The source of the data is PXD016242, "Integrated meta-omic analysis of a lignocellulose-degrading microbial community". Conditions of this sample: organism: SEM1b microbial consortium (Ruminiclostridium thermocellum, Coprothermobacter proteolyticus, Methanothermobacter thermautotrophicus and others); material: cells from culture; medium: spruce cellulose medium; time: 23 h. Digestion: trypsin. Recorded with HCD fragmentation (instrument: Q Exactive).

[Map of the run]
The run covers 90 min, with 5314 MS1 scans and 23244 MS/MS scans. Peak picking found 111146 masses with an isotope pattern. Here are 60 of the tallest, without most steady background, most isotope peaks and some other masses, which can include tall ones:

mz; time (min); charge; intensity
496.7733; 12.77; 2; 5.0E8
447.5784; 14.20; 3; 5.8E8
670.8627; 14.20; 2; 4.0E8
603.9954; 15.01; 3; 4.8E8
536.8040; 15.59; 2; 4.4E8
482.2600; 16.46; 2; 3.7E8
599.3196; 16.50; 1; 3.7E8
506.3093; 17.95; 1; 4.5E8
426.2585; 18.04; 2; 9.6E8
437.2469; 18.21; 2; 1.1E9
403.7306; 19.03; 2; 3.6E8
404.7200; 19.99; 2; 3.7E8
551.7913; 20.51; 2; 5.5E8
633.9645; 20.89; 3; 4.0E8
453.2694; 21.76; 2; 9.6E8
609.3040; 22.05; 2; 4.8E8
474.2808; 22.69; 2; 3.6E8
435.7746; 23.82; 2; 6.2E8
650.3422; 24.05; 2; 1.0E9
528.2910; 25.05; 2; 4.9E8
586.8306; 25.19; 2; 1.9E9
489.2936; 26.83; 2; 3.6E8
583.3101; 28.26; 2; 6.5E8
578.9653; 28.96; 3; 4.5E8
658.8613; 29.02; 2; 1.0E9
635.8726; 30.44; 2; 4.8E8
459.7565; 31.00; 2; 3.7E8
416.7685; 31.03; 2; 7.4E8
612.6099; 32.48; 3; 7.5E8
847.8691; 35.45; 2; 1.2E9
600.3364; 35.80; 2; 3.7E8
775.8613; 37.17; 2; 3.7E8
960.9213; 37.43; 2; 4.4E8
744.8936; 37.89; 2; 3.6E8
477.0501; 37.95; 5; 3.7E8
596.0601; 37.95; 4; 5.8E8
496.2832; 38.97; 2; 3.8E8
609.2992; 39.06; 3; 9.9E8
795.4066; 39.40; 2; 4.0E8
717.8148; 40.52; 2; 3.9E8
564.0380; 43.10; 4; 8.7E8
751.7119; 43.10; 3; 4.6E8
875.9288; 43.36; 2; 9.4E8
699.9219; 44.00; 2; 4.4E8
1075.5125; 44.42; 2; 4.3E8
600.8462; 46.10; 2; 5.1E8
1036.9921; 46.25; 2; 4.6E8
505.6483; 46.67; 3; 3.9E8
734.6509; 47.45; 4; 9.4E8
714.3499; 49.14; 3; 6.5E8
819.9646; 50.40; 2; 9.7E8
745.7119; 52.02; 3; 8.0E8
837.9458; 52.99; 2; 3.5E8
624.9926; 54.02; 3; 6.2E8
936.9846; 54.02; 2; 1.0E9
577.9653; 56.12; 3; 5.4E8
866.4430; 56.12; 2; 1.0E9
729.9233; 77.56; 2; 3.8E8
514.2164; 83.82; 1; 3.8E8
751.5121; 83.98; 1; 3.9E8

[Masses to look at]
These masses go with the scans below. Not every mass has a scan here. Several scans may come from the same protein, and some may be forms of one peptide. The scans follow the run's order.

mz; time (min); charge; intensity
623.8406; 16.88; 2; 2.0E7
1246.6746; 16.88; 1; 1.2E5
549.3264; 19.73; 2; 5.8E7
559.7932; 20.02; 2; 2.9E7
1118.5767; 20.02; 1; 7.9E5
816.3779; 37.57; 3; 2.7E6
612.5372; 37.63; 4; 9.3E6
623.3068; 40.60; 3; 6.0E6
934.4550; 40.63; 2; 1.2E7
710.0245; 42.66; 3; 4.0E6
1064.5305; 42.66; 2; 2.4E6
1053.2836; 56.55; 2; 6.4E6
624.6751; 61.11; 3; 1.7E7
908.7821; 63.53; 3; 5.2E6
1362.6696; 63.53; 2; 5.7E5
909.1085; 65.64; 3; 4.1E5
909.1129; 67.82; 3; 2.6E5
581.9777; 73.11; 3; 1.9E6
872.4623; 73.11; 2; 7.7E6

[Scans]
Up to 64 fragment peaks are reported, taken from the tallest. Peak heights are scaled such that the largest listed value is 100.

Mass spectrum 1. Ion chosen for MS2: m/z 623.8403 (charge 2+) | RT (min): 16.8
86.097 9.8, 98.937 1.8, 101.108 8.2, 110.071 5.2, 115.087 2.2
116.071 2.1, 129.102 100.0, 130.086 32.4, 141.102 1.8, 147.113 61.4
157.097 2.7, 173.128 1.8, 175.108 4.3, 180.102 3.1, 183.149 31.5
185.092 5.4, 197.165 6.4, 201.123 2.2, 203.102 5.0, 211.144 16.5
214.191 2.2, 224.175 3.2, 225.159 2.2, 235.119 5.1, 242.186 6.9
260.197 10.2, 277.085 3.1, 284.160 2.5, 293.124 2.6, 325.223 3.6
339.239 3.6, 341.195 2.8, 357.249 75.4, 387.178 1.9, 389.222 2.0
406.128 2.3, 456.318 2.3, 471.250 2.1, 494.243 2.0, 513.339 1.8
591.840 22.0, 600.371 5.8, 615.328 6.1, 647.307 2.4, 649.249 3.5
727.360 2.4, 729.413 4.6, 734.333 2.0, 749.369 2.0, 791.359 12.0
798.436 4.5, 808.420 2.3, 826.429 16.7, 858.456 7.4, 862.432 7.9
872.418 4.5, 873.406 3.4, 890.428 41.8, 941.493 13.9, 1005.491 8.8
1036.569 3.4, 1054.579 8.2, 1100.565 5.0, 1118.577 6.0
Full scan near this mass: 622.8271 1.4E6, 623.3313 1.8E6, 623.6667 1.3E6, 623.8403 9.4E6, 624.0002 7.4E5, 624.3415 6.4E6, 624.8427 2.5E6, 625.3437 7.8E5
Peak identities:
86.097	L/I immonium
101.108	a1
129.102	y1-H2O
130.086	y1-NH3
147.113	y1
157.097	internal GV
183.149	internal PI-CO
211.144	internal PI
214.191	a2
224.175	b2-H2O
225.159	b2-NH3
242.186	b2
260.197	y2
277.085	internal M[+15.9949]E
325.223	b3-CH4SO
339.239	y3-H2O
357.249	y3
387.178	b7-H2O^2+
389.222	b3
406.128	internal M[+15.9949]EE
456.318	y4
494.243	b9^2+
513.339	y5
591.840	precursor-CH4SO^2+
600.371	y6
615.328	precursor-NH3^2+
647.307	b5
727.360	b7-CH4SO
729.413	y7
734.333	b6
791.359	b7
826.429	b8-CH4SO
858.456	y8
862.432	a8
872.418	b8-H2O
873.406	b8-NH3
890.428	b8
941.493	y9-CH4SO
1005.491	y9
1036.569	b10-CH4SO
1054.579	y10-CH4SO
1100.565	b10
1118.577	y10
First choice: KLM[+15.9949]EESGVPIK
Assignment confidence: 0.99
Protein: Pyruvate carboxyltransferase (Cthe_3157, A3DK73, Acetivibrio thermocellus)

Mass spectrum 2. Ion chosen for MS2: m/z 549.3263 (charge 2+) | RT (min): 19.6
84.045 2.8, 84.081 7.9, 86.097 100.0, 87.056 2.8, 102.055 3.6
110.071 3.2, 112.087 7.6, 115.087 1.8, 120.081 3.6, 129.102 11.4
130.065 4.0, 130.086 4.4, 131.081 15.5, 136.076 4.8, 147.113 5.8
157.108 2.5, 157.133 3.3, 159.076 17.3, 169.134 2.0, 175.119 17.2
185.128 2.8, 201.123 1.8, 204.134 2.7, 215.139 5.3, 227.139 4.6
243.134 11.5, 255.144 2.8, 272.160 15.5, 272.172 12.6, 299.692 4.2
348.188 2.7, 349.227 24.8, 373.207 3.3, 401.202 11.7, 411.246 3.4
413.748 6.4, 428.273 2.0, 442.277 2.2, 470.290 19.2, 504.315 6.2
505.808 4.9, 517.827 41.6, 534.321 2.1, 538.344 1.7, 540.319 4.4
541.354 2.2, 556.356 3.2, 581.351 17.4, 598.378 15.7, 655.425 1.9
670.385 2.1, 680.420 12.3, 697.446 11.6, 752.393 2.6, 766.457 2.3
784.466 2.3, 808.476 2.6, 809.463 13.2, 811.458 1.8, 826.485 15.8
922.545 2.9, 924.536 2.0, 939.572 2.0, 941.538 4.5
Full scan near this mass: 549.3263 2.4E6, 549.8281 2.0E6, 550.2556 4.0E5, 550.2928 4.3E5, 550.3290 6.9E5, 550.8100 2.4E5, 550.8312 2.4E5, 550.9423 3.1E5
Peak identities:
84.045	E-H2O immonium
86.097	L/I immonium
102.055	E immonium
112.087	R-NH3 immonium
131.081	a2
157.108	y1-H2O
157.133	internal AI-CO
159.076	b2
175.119	y1
185.128	internal AI
215.139	internal IE-CO
243.134	internal IE
255.144	y2-NH3
272.160	b3
272.172	y2
299.692	y5^2+
349.227	y6^2+
373.207	a4
401.202	b4
411.246	y3-NH3
428.273	y3
470.290	y8^2+
505.808	y9^2+
540.319	precursor-H2O^2+
541.354	y4
581.351	y5-NH3
598.378	y5
680.420	y6-NH3
697.446	y6
826.485	b8
922.545	y8-NH3
939.572	y8
First choice: SAIEVGIRPR
Assignment confidence: 0.99
Protein: Pyruvate carboxyltransferase (Cthe_3157, A3DK73, Acetivibrio thermocellus)

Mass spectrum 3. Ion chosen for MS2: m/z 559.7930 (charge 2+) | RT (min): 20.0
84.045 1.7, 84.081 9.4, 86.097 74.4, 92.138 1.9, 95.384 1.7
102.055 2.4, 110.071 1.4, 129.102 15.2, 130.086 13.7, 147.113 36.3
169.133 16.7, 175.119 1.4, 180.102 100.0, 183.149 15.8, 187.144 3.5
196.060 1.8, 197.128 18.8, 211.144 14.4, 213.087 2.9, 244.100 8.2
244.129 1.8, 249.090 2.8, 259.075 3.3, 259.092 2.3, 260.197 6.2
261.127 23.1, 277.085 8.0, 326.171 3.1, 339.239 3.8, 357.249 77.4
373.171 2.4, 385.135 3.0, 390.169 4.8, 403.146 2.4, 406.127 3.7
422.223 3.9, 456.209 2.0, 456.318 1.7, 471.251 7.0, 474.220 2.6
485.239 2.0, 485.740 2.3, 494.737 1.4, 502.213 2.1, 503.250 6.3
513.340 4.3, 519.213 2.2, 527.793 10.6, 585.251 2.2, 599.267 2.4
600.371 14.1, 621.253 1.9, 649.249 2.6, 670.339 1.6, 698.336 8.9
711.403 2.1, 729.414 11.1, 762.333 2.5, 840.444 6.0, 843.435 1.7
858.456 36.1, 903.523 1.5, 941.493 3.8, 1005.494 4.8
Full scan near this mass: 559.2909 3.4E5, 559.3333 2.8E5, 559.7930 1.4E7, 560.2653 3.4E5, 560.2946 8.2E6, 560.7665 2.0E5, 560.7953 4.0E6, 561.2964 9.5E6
Against scan 1, this peptide measures about 128.09 Da lighter. Shared peaks include that scan's y2, y3, y4, y5, y6, y7, y8 and y9. Moved by the same mass: that scan's b3 to 261.127 (b2 here), b5 to 519.213 (b4 here), b8 to 762.333 (b7 here).
Peak identities:
84.045	E-H2O immonium
84.081	K-NH3 immonium
86.097	L/I immonium
102.055	E immonium
129.102	y1-H2O
130.086	y1-NH3
147.113	y1
183.149	internal PI-CO
197.128	b2-CH4SO
211.144	internal PI
244.129	internal SGV
249.090	internal M[+15.9949]E-CO
259.075	internal M[+15.9949]E-H2O
259.092	internal EE
260.197	y2
261.127	b2
277.085	internal M[+15.9949]E
326.171	b3-CH4SO
339.239	y3-H2O
357.249	y3
373.171	internal ESGV
390.169	b3
403.146	internal EESG
406.127	internal M[+15.9949]EE
456.318	y4
471.251	y9-CH4SO^2+
494.737	y9-NH3^2+
503.250	y9^2+
513.340	y5
519.213	b4
527.793	precursor-CH4SO^2+
599.267	b6-CH4SO
600.371	y6
698.336	b7-CH4SO
711.403	y7-H2O
729.414	y7
762.333	b7
840.444	y8-H2O
858.456	y8
941.493	y9-CH4SO
1005.494	y9
First choice: LM[+15.9949]EESGVPIK
Assignment confidence: 0.99
Protein: Pyruvate carboxyltransferase (Cthe_3157, A3DK73, Acetivibrio thermocellus)

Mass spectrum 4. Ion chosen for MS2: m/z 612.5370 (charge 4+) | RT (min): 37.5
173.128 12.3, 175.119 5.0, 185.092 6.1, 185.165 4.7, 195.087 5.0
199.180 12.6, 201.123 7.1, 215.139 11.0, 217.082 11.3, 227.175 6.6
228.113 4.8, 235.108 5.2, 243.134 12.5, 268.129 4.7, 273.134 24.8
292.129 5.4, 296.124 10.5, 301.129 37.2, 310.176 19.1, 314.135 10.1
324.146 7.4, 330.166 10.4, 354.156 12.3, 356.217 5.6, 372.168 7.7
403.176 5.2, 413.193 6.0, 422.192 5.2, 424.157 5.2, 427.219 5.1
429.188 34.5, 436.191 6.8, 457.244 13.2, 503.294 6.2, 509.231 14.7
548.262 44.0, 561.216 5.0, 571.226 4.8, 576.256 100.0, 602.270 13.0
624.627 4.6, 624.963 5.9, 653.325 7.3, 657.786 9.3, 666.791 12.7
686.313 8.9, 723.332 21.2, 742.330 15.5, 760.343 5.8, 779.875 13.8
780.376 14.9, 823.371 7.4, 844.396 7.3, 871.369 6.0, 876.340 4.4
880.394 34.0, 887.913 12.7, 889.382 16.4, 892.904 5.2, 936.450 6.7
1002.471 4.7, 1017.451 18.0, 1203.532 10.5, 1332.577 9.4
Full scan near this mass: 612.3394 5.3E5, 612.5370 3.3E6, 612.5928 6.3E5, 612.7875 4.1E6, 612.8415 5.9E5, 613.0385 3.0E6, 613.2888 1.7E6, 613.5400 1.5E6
Peak identities:
185.092	internal PS
195.087	internal HG
199.180	internal LI-CO
215.139	internal EL-CO
217.082	internal SE
227.175	internal LI
235.108	internal YA
243.134	internal EL
273.134	a2
292.129	internal YAG
296.124	internal PSE-H2O
301.129	b2
310.176	y2
314.135	internal PSE
324.146	internal WH
330.166	internal SEL
354.156	b3-H2O
356.217	internal ELI
372.168	b3
424.157	internal GHND
427.219	internal PSEL
429.188	b4
436.191	b8-H2O^2+
457.244	y3
509.231	y8^2+
548.262	a5
576.256	b5
602.270	y9^2+
624.627	y15^3+
624.963	y15^3+ M+1
657.786	y10-H2O^2+
666.791	y10^2+
686.313	y5
723.332	y11^2+
742.330	b7-H2O
760.343	b7
779.875	y12^2+
780.376	y12^2+ M+1
823.371	y6
844.396	y13^2+
871.369	b8-H2O
880.394	y7
887.913	y14^2+
889.382	b8
1002.471	b9
1017.451	y8
1203.532	y9
1332.577	y10
First choice: HYAGFPSELIEWHGHNDFYK
Assignment confidence: 0.99
Protein: Pyruvate carboxyltransferase (Cthe_3157, A3DK73, Acetivibrio thermocellus)

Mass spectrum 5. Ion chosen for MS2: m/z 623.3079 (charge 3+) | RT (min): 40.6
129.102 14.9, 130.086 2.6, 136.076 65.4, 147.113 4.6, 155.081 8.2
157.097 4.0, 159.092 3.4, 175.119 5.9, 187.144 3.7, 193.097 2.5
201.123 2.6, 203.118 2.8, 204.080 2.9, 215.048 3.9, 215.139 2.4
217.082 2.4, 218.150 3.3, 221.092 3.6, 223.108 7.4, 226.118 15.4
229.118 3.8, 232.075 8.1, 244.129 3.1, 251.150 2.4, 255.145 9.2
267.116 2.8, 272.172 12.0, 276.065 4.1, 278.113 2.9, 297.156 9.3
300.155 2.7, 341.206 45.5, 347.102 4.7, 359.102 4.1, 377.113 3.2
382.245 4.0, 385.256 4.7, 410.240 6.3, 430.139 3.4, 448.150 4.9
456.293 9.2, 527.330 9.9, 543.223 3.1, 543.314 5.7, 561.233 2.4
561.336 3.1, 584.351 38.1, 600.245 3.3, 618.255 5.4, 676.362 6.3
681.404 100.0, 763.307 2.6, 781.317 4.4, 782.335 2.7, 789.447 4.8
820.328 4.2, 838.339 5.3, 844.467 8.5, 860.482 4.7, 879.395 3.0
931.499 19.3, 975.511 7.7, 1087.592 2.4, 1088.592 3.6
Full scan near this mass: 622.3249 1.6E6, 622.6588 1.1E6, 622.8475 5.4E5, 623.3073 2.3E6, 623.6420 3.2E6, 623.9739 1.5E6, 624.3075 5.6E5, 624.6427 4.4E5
Peak identities:
129.102	internal GV-CO
136.076	Y immonium
155.081	internal PG
157.097	internal GV
175.119	y1
187.144	internal TL-CO
193.097	internal GY-CO
204.080	a2
215.139	internal TL
217.082	internal DT
221.092	internal GY
226.118	internal PGA
232.075	b2
244.129	internal GVS
255.145	y2-NH3
272.172	y2
276.065	internal C[+57.0215]D
278.113	internal GYG
297.156	internal PGAA
341.206	y7^2+
347.102	b3
359.102	internal C[+57.0215]DT-H2O
377.113	internal C[+57.0215]DT
385.256	y3
410.240	internal PGAAL
430.139	b4-H2O
448.150	b4
456.293	y4
527.330	y5
543.223	b5-H2O
561.233	b5
584.351	y6
600.245	b6-H2O
618.255	b6
681.404	y7
763.307	b7-H2O
781.317	b7
820.328	b8-H2O
838.339	b8
844.467	y8
931.499	y9
1087.592	y11
First choice: AC[+57.0215]DTLGYGVSYPGAALPR
Assignment confidence: 0.99
Protein: Pyruvate carboxyltransferase (Cthe_3157, A3DK73, Acetivibrio thermocellus)

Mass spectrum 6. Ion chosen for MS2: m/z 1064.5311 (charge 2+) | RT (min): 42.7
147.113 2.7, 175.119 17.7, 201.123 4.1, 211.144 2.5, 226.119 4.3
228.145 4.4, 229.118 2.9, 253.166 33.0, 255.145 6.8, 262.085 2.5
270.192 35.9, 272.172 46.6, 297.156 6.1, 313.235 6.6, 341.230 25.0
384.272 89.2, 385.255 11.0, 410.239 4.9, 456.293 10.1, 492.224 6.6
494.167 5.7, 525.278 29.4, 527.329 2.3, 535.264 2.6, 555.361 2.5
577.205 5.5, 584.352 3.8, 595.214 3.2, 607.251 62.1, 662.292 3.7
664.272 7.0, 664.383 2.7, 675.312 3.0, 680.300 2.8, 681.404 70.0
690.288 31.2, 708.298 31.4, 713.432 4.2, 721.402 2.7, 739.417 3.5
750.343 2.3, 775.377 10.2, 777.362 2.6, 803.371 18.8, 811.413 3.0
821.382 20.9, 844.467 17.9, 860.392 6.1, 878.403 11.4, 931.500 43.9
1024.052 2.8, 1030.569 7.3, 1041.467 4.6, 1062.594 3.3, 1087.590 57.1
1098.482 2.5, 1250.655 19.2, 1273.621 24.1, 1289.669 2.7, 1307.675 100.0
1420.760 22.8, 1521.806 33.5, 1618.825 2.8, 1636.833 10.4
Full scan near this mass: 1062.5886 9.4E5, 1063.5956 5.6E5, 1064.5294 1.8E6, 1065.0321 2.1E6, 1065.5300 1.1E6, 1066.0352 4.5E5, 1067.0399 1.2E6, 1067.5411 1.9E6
Relative to scan 5, this peptide measures about 260.15 Da heavier. Shared peaks include scan 5's y3, y4, y5, y6, y7, y8, y9 and y11. Moved by the same mass: that scan's b2 to 492.224 (b4 here), b3 to 607.251 (b5 here), b4 to 708.298 (b6 here), b5 to 821.382 (b7 here), b6 to 878.403 (b8 here).
Peak identities:
175.119	y1
211.144	internal LP
226.119	internal PGA
228.145	internal RA
253.166	b2-NH3
255.145	y2-NH3
270.192	b2
272.172	y2
297.156	internal PGAA
313.235	a3
341.230	b3
385.255	y3
410.239	internal PGAAL
456.293	y4
492.224	b4
494.167	internal RAC[+47.9847]D
527.329	y5
584.352	y6
607.251	b5
664.383	y7-NH3
680.300	a6
681.404	y7
690.288	b6-H2O
708.298	b6
803.371	b7-H2O
821.382	b7
844.467	y8
860.392	b8-H2O
878.403	b8
931.500	y9
1030.569	y10
1041.467	b9
1087.590	y11
1098.482	b10
1250.655	y12
1289.669	y13-H2O
1307.675	y13
1420.760	y14
1521.806	y15
1618.825	y16-H2O
1636.833	y16
First choice: IRAC[+47.9847]DTLGYGVSYPGAALPR
Assignment confidence: 0.90
Protein: Pyruvate carboxyltransferase (Cthe_3157, A3DK73, Acetivibrio thermocellus)

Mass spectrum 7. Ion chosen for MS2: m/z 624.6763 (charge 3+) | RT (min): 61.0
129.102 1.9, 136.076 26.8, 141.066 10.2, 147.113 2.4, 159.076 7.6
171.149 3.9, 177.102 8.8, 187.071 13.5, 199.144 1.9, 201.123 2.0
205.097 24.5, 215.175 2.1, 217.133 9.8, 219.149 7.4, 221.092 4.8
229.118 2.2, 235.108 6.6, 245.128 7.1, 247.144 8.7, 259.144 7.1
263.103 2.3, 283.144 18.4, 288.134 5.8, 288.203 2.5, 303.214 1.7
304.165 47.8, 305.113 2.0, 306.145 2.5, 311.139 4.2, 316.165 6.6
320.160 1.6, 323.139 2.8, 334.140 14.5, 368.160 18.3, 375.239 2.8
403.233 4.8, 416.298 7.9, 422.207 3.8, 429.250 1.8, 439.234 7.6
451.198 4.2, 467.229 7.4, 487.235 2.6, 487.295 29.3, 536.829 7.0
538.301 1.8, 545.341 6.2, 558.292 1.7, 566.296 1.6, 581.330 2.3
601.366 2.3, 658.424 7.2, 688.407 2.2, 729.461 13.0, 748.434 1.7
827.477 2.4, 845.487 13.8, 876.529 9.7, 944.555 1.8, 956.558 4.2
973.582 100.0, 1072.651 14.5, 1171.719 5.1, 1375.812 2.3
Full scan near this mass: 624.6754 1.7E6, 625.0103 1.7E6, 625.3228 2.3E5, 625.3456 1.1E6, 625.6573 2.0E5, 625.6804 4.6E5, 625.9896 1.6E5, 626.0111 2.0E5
Peak identities:
129.102	y1-H2O
136.076	Y immonium
147.113	y1
159.076	a2
171.149	internal VV-CO
177.102	internal GF-CO
187.071	b2
199.144	internal VV
205.097	internal GF
217.133	internal PF-CO
219.149	internal FV-CO
221.092	internal YG
235.108	internal DF-CO
245.128	internal PF
247.144	internal FV
263.103	internal DF
283.144	internal FY-CO
303.214	y2
304.165	internal GFV
306.145	a3
311.139	internal FY
316.165	internal PFA
334.140	b3
368.160	internal FYG
403.233	internal GFVV
416.298	y3
429.250	internal PFAI
467.229	internal YGFV
487.295	y8^2+
536.829	y9^2+
545.341	y4
558.292	internal PFAIE
658.424	y5
688.407	y12^2+
729.461	y6
876.529	y7
956.558	y8-NH3
973.582	y8
1072.651	y9
1171.719	y10
1375.812	y12
First choice: ADFYGFVVPFAIELRK
Assignment confidence: 0.99
Protein: Pyruvate carboxyltransferase (Cthe_3157, A3DK73, Acetivibrio thermocellus)

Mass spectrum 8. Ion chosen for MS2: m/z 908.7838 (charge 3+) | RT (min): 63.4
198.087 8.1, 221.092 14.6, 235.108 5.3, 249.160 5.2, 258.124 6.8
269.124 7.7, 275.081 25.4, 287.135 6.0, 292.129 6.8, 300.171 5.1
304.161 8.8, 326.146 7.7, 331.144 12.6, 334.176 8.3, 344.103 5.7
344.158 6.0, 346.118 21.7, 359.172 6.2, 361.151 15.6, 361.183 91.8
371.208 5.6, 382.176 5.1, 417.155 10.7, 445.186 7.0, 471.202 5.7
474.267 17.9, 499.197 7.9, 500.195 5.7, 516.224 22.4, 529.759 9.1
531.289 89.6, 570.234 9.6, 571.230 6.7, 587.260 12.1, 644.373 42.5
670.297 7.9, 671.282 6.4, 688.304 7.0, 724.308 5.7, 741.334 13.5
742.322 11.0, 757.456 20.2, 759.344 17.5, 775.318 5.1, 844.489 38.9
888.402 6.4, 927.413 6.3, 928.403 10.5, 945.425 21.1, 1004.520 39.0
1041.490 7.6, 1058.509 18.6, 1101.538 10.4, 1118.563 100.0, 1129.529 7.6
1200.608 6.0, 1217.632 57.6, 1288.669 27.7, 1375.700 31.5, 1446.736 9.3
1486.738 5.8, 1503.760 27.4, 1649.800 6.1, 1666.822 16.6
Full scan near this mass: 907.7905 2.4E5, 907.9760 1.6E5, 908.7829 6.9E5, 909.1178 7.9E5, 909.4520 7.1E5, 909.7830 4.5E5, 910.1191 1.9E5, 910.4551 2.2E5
Peak identities:
221.092	internal YG
258.124	internal AW
275.081	internal C[+57.0215]N
287.135	y2-NH3
292.129	internal YGA
300.171	internal WL
304.161	y2
331.144	b3
334.176	internal LYG
344.158	y3-NH3
346.118	internal C[+57.0215]NA
359.172	internal TAW
361.151	internal C[+57.0215]SL
361.183	y3
371.208	internal AWL
417.155	internal C[+57.0215]NAA
445.186	b4
474.267	y4
499.197	b5-NH3
516.224	b5
531.289	y5
570.234	b6-NH3
587.260	b6
644.373	y6
670.297	b7-H2O
671.282	b7-NH3
688.304	b7
741.334	b8-H2O
742.322	b8-NH3
757.456	y7
759.344	b8
844.489	y8
927.413	b9-H2O
928.403	b9-NH3
945.425	b9
1004.520	y9
1041.490	b10-NH3
1058.509	b10
1101.538	y10-NH3
1118.563	y10
1200.608	y11-NH3
1217.632	y11
1288.669	y12
1375.700	y13
1446.736	y14
1486.738	y15-NH3
1503.760	y15
1649.800	y16-NH3
1666.822	y16
First choice: AVC[+57.0215]NAATAWLYGASAVNC[+57.0215]SLLGIGER
Assignment confidence: 0.99
Protein: Pyruvate carboxyltransferase (Cthe_3157, A3DK73, Acetivibrio thermocellus)

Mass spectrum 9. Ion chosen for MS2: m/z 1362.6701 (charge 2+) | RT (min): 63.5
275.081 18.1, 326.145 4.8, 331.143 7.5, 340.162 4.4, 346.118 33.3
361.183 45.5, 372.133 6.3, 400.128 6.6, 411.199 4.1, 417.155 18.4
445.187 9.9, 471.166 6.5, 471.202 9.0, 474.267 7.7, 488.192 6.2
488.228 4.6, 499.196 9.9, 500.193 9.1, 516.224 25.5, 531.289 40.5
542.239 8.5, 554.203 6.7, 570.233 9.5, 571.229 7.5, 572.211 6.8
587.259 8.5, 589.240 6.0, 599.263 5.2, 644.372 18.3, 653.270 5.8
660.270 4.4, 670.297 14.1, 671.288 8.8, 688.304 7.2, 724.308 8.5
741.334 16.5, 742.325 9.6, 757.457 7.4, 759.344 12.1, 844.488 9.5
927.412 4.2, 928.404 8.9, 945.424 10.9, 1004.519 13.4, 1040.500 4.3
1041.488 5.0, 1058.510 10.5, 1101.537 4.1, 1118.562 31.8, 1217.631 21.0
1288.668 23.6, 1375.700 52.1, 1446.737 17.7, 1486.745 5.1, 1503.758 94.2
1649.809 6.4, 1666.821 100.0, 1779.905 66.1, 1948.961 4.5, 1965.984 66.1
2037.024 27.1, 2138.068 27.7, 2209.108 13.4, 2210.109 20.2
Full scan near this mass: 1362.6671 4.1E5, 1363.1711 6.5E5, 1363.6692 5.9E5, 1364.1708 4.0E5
Same neutral mass as scan 8, in a different charge state and at about the same time. Recurring here: that scan's y9, y10, y11, y12, y13, y14, y15 and y16.
Peak identities:
275.081	internal C[+57.0215]N
331.143	b3
346.118	internal C[+57.0215]NA
361.183	y3
417.155	internal C[+57.0215]NAA
445.187	b4
474.267	y4
488.228	a5
499.196	b5-NH3
516.224	b5
531.289	y5
570.233	b6-NH3
587.259	b6
644.372	y6
670.297	b7-H2O
671.288	b7-NH3
688.304	b7
741.334	b8-H2O
742.325	b8-NH3
757.457	y7
759.344	b8
844.488	y8
927.412	b9-H2O
928.404	b9-NH3
945.424	b9
1004.519	y9
1040.500	b10-H2O
1041.488	b10-NH3
1058.510	b10
1101.537	y10-NH3
1118.562	y10
1217.631	y11
1288.668	y12
1375.700	y13
1446.737	y14
1503.758	y15
1649.809	y16-NH3
1666.821	y16
1779.905	y17
1948.961	y18-NH3
1965.984	y18
2037.024	y19
2138.068	y20
2209.108	y21
2210.109	y21 M+1
First choice: AVC[+57.0215]NAATAWLYGASAVNC[+57.0215]SLLGIGER
Assignment confidence: 0.99
Protein: Pyruvate carboxyltransferase (Cthe_3157, A3DK73, Acetivibrio thermocellus)

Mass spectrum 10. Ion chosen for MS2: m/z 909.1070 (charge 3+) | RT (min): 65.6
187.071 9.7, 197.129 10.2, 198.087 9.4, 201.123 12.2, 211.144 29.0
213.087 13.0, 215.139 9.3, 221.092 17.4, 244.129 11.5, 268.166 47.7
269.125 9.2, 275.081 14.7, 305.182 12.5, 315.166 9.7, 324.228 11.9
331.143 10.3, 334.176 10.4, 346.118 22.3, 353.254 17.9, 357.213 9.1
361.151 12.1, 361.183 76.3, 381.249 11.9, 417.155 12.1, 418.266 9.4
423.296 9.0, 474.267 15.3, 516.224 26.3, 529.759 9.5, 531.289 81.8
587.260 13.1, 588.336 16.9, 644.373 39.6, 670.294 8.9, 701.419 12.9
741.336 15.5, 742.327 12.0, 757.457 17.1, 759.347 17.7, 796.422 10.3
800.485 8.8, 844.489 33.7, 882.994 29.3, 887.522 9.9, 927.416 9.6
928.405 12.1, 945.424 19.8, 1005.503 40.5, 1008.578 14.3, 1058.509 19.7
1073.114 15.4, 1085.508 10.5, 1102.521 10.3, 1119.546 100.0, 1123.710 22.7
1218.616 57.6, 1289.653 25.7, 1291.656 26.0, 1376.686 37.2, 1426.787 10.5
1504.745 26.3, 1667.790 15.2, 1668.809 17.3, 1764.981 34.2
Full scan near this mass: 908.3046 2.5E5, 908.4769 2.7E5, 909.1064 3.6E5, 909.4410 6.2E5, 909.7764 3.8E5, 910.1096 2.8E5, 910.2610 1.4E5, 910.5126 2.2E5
Compared with scan 8, this peptide measures about 0.97 Da heavier. Shared peaks include scan 8's b9, b10, y3, y4, y5, y6, y7 and y8. Shifted by that mass: that scan's y10 to 1119.546, y11 to 1218.616, y12 to 1289.653, y13 to 1376.686, y15 to 1504.745.
Peak identities:
187.071	internal GE
201.123	internal SL
221.092	internal YG
244.129	internal AAT
275.081	internal C[+57.0215]N
315.166	internal AATA
331.143	b3
334.176	internal LYG
346.118	internal C[+57.0215]NA
361.183	y3
417.155	internal C[+57.0215]NAA
474.267	y4
516.224	b5
531.289	y5
587.260	b6
644.373	y6
670.294	b7-H2O
741.336	b8-H2O
757.457	y7
759.347	b8
844.489	y8
927.416	b9-H2O
928.405	b9-NH3
945.424	b9
1058.509	b10
1102.521	y10-NH3
1119.546	y10
1218.616	y11
1289.653	y12
1376.686	y13
1504.745	y15
First choice: AVC[+57.0215]NAATAWLYGASAVN[+0.9840]C[+57.0215]SLLGIGER
Assignment confidence: 0.95
Protein: Pyruvate carboxyltransferase (Cthe_3157, A3DK73, Acetivibrio thermocellus)

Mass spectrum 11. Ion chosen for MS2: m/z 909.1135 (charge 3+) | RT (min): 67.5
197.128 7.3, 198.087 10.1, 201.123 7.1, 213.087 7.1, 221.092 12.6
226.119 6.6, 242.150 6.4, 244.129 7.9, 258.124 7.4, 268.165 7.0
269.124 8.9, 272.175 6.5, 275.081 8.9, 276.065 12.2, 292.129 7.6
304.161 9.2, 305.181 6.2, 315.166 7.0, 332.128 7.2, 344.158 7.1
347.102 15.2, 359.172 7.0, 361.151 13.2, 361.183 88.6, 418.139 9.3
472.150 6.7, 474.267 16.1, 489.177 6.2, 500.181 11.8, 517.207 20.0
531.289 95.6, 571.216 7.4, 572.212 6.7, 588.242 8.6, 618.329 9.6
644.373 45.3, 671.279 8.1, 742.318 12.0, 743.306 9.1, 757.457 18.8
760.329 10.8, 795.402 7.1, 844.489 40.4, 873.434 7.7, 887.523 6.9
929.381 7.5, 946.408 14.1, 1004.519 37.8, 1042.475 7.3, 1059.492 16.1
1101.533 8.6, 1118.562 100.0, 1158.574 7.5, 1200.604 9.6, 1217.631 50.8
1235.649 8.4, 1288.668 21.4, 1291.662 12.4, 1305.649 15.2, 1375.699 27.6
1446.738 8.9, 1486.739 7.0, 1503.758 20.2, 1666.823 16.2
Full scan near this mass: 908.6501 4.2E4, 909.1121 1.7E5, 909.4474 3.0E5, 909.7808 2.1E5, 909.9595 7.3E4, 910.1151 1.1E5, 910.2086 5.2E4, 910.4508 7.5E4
Peak identities:
201.123	internal SL
221.092	internal YG
226.119	internal AAT-H2O
244.129	internal AAT
258.124	internal AW
275.081	internal NC[+57.0215]
276.065	internal C[+57.0215]N[+0.9840]
292.129	internal YGA
304.161	y2
315.166	internal AATA
344.158	y3-NH3
347.102	internal C[+57.0215]N[+0.9840]A
359.172	internal TAW
361.151	internal C[+57.0215]SL
361.183	y3
418.139	internal C[+57.0215]N[+0.9840]AA
474.267	y4
500.181	b5-NH3
517.207	b5
531.289	y5
571.216	b6-NH3
588.242	b6
644.373	y6
671.279	b7-H2O
742.318	b8-H2O
743.306	b8-NH3
757.457	y7
760.329	b8
844.489	y8
929.381	b9-NH3
946.408	b9
1004.519	y9
1042.475	b10-NH3
1059.492	b10
1101.533	y10-NH3
1118.562	y10
1200.604	y11-NH3
1217.631	y11
1288.668	y12
1375.699	y13
1446.738	y14
1486.739	y15-NH3
1503.758	y15
1666.823	y16
First choice: AVC[+57.0215]N[+0.9840]AATAWLYGASAVNC[+57.0215]SLLGIGER
Assignment confidence: 0.40
Protein: Pyruvate carboxyltransferase (Cthe_3157, A3DK73, Acetivibrio thermocellus), if the peptide is right

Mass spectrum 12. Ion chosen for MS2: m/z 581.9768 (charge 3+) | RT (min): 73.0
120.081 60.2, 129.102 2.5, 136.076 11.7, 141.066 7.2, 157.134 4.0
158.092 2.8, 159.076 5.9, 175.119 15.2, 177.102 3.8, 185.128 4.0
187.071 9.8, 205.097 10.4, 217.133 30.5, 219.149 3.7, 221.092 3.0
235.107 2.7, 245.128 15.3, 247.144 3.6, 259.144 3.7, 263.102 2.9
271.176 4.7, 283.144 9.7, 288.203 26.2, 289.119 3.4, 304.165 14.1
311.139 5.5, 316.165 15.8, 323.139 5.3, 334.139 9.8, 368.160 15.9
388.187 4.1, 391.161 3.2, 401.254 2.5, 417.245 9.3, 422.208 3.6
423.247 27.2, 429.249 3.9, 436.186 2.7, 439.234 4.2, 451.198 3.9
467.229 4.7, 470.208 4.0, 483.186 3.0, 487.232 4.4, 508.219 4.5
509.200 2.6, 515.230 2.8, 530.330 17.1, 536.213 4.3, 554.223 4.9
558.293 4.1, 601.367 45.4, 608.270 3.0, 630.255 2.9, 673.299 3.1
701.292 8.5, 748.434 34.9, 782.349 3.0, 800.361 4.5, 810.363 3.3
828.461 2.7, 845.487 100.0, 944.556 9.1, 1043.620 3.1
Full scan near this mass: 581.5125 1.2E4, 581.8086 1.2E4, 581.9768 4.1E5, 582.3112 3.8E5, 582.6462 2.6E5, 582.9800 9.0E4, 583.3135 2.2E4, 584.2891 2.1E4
Compared with scan 7, this peptide measures about 128.10 Da lighter. The peaks in common include that scan's b2 and b3. Moved by the same mass: scan 7's y2 to 175.119 (y1 here), y3 to 288.203 (y2 here), y4 to 417.245 (y3 here), y5 to 530.330 (y4 here), y6 to 601.367 (y5 here).
Peak identities:
120.081	F immonium
136.076	Y immonium
157.134	internal AI-CO
158.092	y1-NH3
159.076	a2
175.119	y1
177.102	internal GF-CO
185.128	internal AI
187.071	b2
205.097	internal GF
217.133	internal PF-CO
219.149	internal FV-CO
221.092	internal YG
235.107	internal DF-CO
245.128	internal PF
247.144	internal FV
263.102	internal DF
271.176	y2-NH3
283.144	internal FY-CO
288.203	y2
304.165	internal GFV
311.139	internal FY
316.165	internal PFA
334.139	b3
368.160	internal FYG
417.245	y3
423.247	y7^2+
429.249	internal PFAI
467.229	internal YGFV
483.186	internal DFYG
515.230	internal FYGF
530.330	y4
536.213	b5-H2O
554.223	b5
558.293	y14^3+
601.367	y5
673.299	a6
701.292	b6
748.434	y6
782.349	b7-H2O
800.361	b7
828.461	y7-NH3
845.487	y7
944.556	y8
1043.620	y9
First choice: ADFYGFVVPFAIELR
Assignment confidence: 0.99
Protein: Pyruvate carboxyltransferase (Cthe_3157, A3DK73, Acetivibrio thermocellus)

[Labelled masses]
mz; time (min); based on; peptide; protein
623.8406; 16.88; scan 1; KLM[+15.9949]EESGVPIK; Pyruvate carboxyltransferase (A3DK73)
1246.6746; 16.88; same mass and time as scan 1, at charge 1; KLM[+15.9949]EESGVPIK; Pyruvate carboxyltransferase (A3DK73)
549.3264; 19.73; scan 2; SAIEVGIRPR; Pyruvate carboxyltransferase (A3DK73)
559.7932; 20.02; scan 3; LM[+15.9949]EESGVPIK; Pyruvate carboxyltransferase (A3DK73)
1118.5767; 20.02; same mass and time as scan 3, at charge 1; LM[+15.9949]EESGVPIK; Pyruvate carboxyltransferase (A3DK73)
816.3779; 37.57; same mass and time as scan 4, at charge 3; HYAGFPSELIEWHGHNDFYK; Pyruvate carboxyltransferase (A3DK73)
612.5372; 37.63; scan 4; HYAGFPSELIEWHGHNDFYK; Pyruvate carboxyltransferase (A3DK73)
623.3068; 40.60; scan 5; AC[+57.0215]DTLGYGVSYPGAALPR; Pyruvate carboxyltransferase (A3DK73)
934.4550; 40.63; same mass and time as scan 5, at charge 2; AC[+57.0215]DTLGYGVSYPGAALPR; Pyruvate carboxyltransferase (A3DK73)
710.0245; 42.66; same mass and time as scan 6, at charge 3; IRAC[+47.9847]DTLGYGVSYPGAALPR; Pyruvate carboxyltransferase (A3DK73)
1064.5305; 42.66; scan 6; IRAC[+47.9847]DTLGYGVSYPGAALPR; Pyruvate carboxyltransferase (A3DK73)
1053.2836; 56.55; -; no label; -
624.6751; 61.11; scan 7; ADFYGFVVPFAIELRK; Pyruvate carboxyltransferase (A3DK73)
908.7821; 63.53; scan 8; AVC[+57.0215]NAATAWLYGASAVNC[+57.0215]SLLGIGER; Pyruvate carboxyltransferase (A3DK73)
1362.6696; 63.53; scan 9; AVC[+57.0215]NAATAWLYGASAVNC[+57.0215]SLLGIGER; Pyruvate carboxyltransferase (A3DK73)
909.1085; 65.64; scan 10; AVC[+57.0215]NAATAWLYGASAVN[+0.9840]C[+57.0215]SLLGIGER; Pyruvate carboxyltransferase (A3DK73)
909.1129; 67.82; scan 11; AVC[+57.0215]N[+0.9840]AATAWLYGASAVNC[+57.0215]SLLGIGER (only a guess); Pyruvate carboxyltransferase (A3DK73), if the peptide is right
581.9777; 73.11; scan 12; ADFYGFVVPFAIELR; Pyruvate carboxyltransferase (A3DK73)
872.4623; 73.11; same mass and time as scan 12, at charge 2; ADFYGFVVPFAIELR; Pyruvate carboxyltransferase (A3DK73)

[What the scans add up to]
- Scans 1, 2, 3, 4, 5, 6, 7, 8, 9, 10 and 12: 9 peptides of Pyruvate carboxyltransferase (Cthe_3157, A3DK73, Acetivibrio thermocellus). These scans cover residues 178-187, 196-241 and 252-297 of its 459 residues. Scan 11 may belong here too.